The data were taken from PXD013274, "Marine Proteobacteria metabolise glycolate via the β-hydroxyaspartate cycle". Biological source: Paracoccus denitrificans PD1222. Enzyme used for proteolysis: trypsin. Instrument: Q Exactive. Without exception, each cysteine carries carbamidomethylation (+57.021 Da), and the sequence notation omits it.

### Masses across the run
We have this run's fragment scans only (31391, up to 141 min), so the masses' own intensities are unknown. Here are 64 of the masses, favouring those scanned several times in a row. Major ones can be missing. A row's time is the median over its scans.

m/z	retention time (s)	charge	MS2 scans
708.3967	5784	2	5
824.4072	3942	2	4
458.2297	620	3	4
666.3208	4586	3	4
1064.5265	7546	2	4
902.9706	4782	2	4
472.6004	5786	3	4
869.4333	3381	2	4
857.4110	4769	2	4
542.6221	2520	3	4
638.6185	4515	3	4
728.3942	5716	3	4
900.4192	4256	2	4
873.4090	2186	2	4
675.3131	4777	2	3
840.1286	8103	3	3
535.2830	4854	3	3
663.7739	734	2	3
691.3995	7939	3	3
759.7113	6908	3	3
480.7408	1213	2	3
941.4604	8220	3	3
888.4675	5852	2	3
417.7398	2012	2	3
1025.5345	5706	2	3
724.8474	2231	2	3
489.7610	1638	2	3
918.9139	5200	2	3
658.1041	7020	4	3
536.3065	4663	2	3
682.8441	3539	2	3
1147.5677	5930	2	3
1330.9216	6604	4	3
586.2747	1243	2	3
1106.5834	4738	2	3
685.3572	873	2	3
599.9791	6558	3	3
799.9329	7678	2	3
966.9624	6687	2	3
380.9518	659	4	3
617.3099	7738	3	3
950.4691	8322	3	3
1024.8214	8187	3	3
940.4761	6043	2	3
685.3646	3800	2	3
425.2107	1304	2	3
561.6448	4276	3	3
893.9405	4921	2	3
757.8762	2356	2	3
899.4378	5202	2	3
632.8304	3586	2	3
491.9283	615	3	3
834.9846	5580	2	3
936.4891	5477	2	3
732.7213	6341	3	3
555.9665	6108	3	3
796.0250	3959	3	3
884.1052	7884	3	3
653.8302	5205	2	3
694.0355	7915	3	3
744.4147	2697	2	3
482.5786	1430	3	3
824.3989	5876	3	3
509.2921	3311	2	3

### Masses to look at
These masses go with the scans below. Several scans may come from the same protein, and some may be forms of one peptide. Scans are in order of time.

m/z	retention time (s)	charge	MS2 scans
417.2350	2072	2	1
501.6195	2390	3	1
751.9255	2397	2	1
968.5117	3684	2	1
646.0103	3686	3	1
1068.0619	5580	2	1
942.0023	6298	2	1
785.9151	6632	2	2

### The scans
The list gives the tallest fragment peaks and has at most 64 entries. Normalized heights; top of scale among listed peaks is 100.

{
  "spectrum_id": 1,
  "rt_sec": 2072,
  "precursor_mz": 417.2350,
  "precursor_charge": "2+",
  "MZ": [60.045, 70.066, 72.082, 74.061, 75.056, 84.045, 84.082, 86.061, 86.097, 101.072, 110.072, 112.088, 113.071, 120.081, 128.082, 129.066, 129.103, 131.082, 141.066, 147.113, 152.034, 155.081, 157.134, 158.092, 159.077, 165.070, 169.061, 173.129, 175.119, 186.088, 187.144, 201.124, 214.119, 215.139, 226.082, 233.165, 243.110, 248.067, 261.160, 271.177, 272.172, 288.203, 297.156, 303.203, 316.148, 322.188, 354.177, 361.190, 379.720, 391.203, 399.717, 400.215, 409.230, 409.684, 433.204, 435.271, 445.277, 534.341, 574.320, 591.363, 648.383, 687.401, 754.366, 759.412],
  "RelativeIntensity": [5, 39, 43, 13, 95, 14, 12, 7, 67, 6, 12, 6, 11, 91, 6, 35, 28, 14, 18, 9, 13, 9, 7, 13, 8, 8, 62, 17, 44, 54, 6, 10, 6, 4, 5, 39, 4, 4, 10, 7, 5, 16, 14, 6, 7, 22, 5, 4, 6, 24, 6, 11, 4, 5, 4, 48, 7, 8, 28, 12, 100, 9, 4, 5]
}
Peptide candidates: {"GQGGVFLR": "99%"}
Protein: Ribonuclease (Pden_1792, A1B2Z5)
Fragment annotation: 72.082 [imm(V)]; 84.045 [imm(Q-NH3)]; 86.097 [imm(L/I)]; 101.072 [imm(Q)]; 112.088 [imm(R-NH3)]; 120.081 [imm(F)]; 158.092 [a(2)]; 169.061 [b(2)-NH3]; 175.119 [y(1)]; 186.088 [b(2)]; 214.119 [internal GGV]; 226.082 [b(3)-NH3]; 243.110 [b(3)]; 271.177 [y(2)-NH3]; 288.203 [y(2)]; 361.190 [internal GGVF]; 435.271 [y(3)]; 534.341 [y(4)]; 591.363 [y(5)]; 648.383 [y(6)]; 759.412 [y(7)-NH3]
Probable second peptide in the scan: FLEAAGVK (2+), giving 147.113 [y(1)]; 261.160 [b(2)]; 303.203 [y(3)]; 445.277 [y(5)]; 574.320 [y(6)]; 687.401 [y(7)]

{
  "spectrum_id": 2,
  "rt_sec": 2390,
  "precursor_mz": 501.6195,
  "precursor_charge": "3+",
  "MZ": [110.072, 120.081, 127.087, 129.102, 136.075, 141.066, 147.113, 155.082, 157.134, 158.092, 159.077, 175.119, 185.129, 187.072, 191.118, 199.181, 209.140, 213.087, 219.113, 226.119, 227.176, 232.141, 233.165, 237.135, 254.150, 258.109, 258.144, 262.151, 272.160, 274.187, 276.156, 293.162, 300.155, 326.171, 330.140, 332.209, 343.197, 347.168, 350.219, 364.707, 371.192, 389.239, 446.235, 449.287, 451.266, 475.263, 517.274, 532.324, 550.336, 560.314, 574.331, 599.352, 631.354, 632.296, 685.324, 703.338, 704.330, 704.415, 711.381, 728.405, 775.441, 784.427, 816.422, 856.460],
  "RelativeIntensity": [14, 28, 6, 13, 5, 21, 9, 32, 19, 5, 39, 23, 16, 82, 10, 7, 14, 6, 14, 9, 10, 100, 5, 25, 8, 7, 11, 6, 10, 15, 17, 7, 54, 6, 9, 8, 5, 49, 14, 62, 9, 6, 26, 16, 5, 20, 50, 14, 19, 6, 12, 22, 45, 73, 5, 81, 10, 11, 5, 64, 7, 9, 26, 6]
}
Peptide candidates: {"HVIVTPGAPGVNVSR": "99%"}
Protein: Ribonuclease (Pden_1792, A1B2Z5)
Fragment annotation: 110.072 [imm(H)]; 158.092 [y(1)-NH3]; 175.119 [y(1)]; 209.140 [a(2)]; 226.119 [internal PGA]; 237.135 [b(2)]; 254.150 [internal PGV]; 262.151 [y(2)]; 332.209 [b(3)-H2O]; 350.219 [b(3)]; 364.707 [y(7)++]; 449.287 [b(4)]; 475.263 [y(4)]; 532.324 [b(5)-H2O]; 550.336 [b(5)]; 574.331 [y(5)]; 631.354 [y(6)]; 704.415 [b(7)]; 711.381 [y(7)-NH3]; 728.405 [y(7)]; 775.441 [b(8)]; 856.460 [y(9)]

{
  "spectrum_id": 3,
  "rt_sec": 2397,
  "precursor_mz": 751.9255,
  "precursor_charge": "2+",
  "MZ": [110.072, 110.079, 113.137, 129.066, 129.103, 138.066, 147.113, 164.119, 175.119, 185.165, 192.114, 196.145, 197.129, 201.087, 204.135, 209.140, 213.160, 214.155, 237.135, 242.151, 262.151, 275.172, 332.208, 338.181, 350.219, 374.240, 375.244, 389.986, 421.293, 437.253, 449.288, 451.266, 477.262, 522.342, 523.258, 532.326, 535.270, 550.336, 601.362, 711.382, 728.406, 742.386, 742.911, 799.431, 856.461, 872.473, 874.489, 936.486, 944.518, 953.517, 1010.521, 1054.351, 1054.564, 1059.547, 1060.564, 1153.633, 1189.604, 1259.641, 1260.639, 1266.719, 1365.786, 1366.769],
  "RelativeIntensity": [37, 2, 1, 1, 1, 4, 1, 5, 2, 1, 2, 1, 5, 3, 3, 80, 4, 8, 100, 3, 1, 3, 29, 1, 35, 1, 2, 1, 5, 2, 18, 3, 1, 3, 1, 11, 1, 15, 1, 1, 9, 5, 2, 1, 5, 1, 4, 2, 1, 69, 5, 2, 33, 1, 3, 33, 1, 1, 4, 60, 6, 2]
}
The same neutral mass as scan 2, in a different charge state and at about the same time. Recurring here: scan 2's b(2), b(3), b(4), b(5), y(1), y(2), y(7) and y(9).
Peptide candidates: {"HVIVTPGAPGVNVSR": "99%"}
Protein: Ribonuclease (Pden_1792, A1B2Z5)
Fragment annotation: 110.072 [imm(H)]; 129.066 [internal GA]; 175.119 [y(1)]; 185.165 [internal VI-CO]; 209.140 [a(2)]; 213.160 [internal VI]; 237.135 [b(2)]; 262.151 [y(2)]; 332.208 [b(3)-H2O]; 350.219 [b(3)]; 421.293 [a(4)]; 449.288 [b(4)]; 477.262 [y(10)++]; 522.342 [a(5)]; 532.326 [b(5)-H2O]; 550.336 [b(5)]; 711.382 [y(7)-NH3]; 728.406 [y(7)]; 856.461 [y(9)]; 936.486 [y(10)-NH3]; 953.517 [y(10)]; 1054.564 [y(11)]; 1153.633 [y(12)]; 1266.719 [y(13)]; 1365.786 [y(14)]

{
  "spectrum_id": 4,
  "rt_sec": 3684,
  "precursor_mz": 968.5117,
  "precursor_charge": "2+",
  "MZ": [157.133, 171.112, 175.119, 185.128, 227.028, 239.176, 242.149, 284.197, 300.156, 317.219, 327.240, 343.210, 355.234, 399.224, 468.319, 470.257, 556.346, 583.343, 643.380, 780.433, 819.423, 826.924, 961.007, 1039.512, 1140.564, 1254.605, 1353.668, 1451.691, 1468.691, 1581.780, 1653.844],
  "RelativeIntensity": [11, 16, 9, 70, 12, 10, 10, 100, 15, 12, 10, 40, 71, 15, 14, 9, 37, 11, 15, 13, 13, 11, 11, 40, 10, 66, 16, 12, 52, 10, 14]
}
Peptide candidates: {"ALVAIDVNTGSDHSPAAGLK": "99%"}
Protein: Ribonuclease (Pden_1792, A1B2Z5)
Fragment annotation: 157.133 [a(2)]; 171.112 [internal VA]; 185.128 [b(2)]; 242.149 [internal AGL]; 284.197 [b(3)]; 300.156 [internal AID]; 317.219 [y(3)]; 327.240 [a(4)]; 355.234 [b(4)]; 399.224 [internal VAID]; 468.319 [b(5)]; 556.346 [y(6)]; 583.343 [b(6)]; 643.380 [y(7)]; 780.433 [y(8)]; 826.924 [y(17)++]; 1039.512 [y(11)]; 1140.564 [y(12)]; 1254.605 [y(13)]; 1353.668 [y(14)]; 1451.691 [y(15)-NH3]; 1468.691 [y(15)]; 1581.780 [y(16)]

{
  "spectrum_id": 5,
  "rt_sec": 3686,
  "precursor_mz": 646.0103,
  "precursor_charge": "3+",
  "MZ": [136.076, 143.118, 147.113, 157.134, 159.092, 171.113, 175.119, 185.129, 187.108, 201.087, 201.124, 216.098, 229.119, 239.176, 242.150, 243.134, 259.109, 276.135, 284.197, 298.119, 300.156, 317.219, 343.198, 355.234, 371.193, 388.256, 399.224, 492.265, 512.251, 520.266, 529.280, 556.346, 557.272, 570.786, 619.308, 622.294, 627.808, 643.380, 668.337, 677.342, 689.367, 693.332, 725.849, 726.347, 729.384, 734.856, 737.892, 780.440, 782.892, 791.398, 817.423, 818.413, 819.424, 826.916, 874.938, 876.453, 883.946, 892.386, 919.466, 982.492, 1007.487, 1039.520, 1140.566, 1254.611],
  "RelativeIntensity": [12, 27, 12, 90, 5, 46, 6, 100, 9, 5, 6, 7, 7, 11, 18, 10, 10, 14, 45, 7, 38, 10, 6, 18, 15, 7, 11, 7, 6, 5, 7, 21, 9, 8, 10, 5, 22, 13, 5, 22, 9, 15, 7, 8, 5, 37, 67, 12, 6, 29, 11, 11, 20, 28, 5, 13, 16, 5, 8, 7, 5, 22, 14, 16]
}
Same neutral mass as scan 4, at another charge and at about the same time. The peaks in common include that scan's y(3), y(6), y(7), y(8), y(11), y(12), y(13) and y(17)++.
Peptide candidates: {"ALVAIDVNTGSDHSPAAGLK": "99%"}
Protein: Ribonuclease (Pden_1792, A1B2Z5)
Fragment annotation: 143.118 [internal VA-CO]; 147.113 [y(1)]; 157.134 [a(2)]; 171.113 [internal VA]; 185.129 [b(2)]; 201.124 [internal ID-CO]; 216.098 [internal NT]; 229.119 [internal ID]; 242.150 [internal AGL]; 284.197 [b(3)]; 300.156 [internal AID]; 317.219 [y(3)]; 355.234 [b(4)]; 388.256 [y(4)]; 399.224 [internal VAID]; 520.266 [y(11)++]; 556.346 [y(6)]; 570.786 [y(12)++]; 627.808 [y(13)++]; 643.380 [y(7)]; 668.337 [y(14)-H2O++]; 677.342 [y(14)++]; 725.849 [y(15)-H2O++]; 726.347 [y(15)-NH3++]; 734.856 [y(15)++]; 780.440 [y(8)]; 782.892 [y(16)-NH3++]; 791.398 [y(16)++]; 826.916 [y(17)++]; 876.453 [y(18)++]; 982.492 [y(10)]; 1039.520 [y(11)]; 1140.566 [y(12)]; 1254.611 [y(13)]

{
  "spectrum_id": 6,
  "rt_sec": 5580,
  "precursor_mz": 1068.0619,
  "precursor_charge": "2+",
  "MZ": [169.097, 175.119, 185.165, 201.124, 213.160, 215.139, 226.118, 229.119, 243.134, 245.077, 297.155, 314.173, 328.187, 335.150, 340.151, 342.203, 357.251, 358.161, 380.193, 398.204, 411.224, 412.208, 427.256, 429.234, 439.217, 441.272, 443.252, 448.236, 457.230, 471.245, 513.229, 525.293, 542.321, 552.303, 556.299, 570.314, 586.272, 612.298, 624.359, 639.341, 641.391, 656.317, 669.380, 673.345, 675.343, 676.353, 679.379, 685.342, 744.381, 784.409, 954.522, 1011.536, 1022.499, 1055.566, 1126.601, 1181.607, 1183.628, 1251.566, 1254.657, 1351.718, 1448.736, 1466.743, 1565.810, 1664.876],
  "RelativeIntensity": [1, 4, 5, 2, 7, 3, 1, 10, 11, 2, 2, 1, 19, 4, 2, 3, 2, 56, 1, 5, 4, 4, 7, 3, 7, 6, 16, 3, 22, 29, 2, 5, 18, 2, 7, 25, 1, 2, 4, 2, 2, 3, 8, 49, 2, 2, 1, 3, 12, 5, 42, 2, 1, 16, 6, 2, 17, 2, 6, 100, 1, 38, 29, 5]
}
Peptide candidates: {"LEDLVVDPAGATPLAPGAICR": "99%"}
Protein: Ribonuclease (Pden_1792, A1B2Z5)
Fragment annotation: 169.097 [internal PA]; 175.119 [y(1)]; 185.165 [internal LV-CO]; 201.124 [internal DL-CO]; 213.160 [internal LV]; 215.139 [a(2)]; 226.118 [internal PAG]; 229.119 [internal DL]; 243.134 [b(2)]; 245.077 [internal ED]; 297.155 [internal PAGA]; 314.173 [internal VVD]; 328.187 [internal DLV]; 335.150 [y(2)]; 340.151 [b(3)-H2O]; 358.161 [b(3)]; 398.204 [internal PAGAT]; 411.224 [internal VVDP]; 427.256 [internal DLVV]; 443.252 [a(4)]; 448.236 [y(3)]; 457.230 [internal EDLV]; 471.245 [b(4)]; 542.321 [a(5)]; 552.303 [b(5)-H2O]; 570.314 [b(5)]; 641.391 [a(6)]; 656.317 [y(6)-NH3]; 669.380 [b(6)]; 673.345 [y(6)]; 744.381 [y(7)]; 784.409 [b(7)]; 954.522 [y(9)]; 1055.566 [y(10)]; 1126.601 [y(11)]; 1181.607 [b(12)]; 1183.628 [y(12)]; 1254.657 [y(13)]; 1351.718 [y(14)]; 1448.736 [y(15)-H2O]; 1466.743 [y(15)]; 1565.810 [y(16)]; 1664.876 [y(17)]

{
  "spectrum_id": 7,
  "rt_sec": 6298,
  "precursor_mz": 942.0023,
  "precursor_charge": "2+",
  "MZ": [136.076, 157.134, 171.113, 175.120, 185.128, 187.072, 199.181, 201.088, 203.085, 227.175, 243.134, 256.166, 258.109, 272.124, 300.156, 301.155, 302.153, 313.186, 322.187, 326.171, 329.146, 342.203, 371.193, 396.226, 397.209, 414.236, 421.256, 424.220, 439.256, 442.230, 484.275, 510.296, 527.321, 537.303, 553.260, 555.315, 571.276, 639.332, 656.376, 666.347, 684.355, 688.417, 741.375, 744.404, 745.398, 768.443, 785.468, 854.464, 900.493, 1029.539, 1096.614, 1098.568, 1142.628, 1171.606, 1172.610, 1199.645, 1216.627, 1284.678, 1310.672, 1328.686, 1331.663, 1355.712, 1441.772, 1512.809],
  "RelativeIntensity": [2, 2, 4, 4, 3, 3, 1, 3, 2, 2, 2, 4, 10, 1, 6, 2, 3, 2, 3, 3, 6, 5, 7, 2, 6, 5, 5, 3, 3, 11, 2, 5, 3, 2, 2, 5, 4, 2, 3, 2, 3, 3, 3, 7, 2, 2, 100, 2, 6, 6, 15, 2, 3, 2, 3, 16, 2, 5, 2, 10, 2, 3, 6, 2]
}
Peptide candidates: {"LGEAALEGLEDPPGIVFR": "99%"}
Protein: Ribonuclease (Pden_1792, A1B2Z5)
Fragment annotation: 157.134 [internal AL-CO]; 171.113 [b(2)]; 175.120 [y(1)]; 185.128 [internal AL]; 187.072 [internal GE]; 201.088 [internal EA]; 243.134 [internal LE]; 256.166 [internal AAL]; 258.109 [internal GEA]; 272.124 [internal EAA]; 300.156 [b(3)]; 322.187 [y(2)]; 329.146 [internal GEAA]; 371.193 [b(4)]; 414.236 [a(5)]; 421.256 [y(3)]; 424.220 [b(5)-H2O]; 442.230 [b(5)]; 527.321 [a(6)]; 537.303 [b(6)-H2O]; 555.315 [b(6)]; 666.347 [b(7)-H2O]; 684.355 [b(7)]; 688.417 [y(6)]; 741.375 [b(8)]; 768.443 [y(7)-NH3]; 785.468 [y(7)]; 854.464 [b(9)]; 900.493 [y(8)]; 1029.539 [y(9)]; 1142.628 [y(10)]; 1199.645 [y(11)]; 1310.672 [y(12)-H2O]; 1328.686 [y(12)]; 1441.772 [y(13)]; 1512.809 [y(14)]

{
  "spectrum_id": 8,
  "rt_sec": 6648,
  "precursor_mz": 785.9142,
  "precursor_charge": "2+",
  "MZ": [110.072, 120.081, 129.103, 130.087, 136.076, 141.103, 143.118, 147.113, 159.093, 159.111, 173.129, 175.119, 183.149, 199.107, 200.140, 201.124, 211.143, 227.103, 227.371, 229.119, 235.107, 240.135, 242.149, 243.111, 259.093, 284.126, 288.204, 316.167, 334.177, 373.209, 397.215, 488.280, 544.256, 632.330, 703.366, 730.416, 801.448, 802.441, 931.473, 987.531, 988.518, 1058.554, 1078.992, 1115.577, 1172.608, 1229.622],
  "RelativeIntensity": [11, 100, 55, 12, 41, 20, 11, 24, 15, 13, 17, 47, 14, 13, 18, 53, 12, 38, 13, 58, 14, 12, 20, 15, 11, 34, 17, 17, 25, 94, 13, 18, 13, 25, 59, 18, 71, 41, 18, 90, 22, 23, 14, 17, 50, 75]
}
Peptide candidates: {"LDLGGGAWAEIEALR": "99%"}
Protein: Ribonuclease (Pden_1792, A1B2Z5)
Fragment annotation: 159.093 [imm(W)]; 175.119 [y(1)]; 201.124 [a(2)]; 229.119 [b(2)]; 243.111 [internal GGGA]; 288.204 [y(2)]; 488.280 [y(4)]; 730.416 [y(6)]; 801.448 [y(7)]; 987.531 [y(8)]; 1058.554 [y(9)]; 1115.577 [y(10)]; 1172.608 [y(11)]; 1229.622 [y(12)]
Probable second peptide in the scan: VSFVASTEGGMDIEEVAASTPEK (3+), giving 147.113 [y(1)]; 334.177 [b(3)]; 373.209 [y(3)]; 632.330 [y(6)]; 703.366 [y(7)]; 931.473 [y(9)]

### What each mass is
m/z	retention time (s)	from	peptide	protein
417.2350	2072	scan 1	GQGGVFLR	Ribonuclease (A1B2Z5)
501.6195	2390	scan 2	HVIVTPGAPGVNVSR	Ribonuclease (A1B2Z5)
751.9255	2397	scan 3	HVIVTPGAPGVNVSR	Ribonuclease (A1B2Z5)
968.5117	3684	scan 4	ALVAIDVNTGSDHSPAAGLK	Ribonuclease (A1B2Z5)
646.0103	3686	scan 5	ALVAIDVNTGSDHSPAAGLK	Ribonuclease (A1B2Z5)
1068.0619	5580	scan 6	LEDLVVDPAGATPLAPGAICR	Ribonuclease (A1B2Z5)
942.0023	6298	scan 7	LGEAALEGLEDPPGIVFR	Ribonuclease (A1B2Z5)
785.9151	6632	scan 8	LDLGGGAWAEIEALR	Ribonuclease (A1B2Z5)

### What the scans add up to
- Scans 1, 2, 3, 4, 5, 6, 7 and 8: 6 peptides of Ribonuclease (Pden_1792, A1B2Z5). These scans cover residues 25-45, 54-61, 108-122, 136-153 and 235-269 of its 353 residues.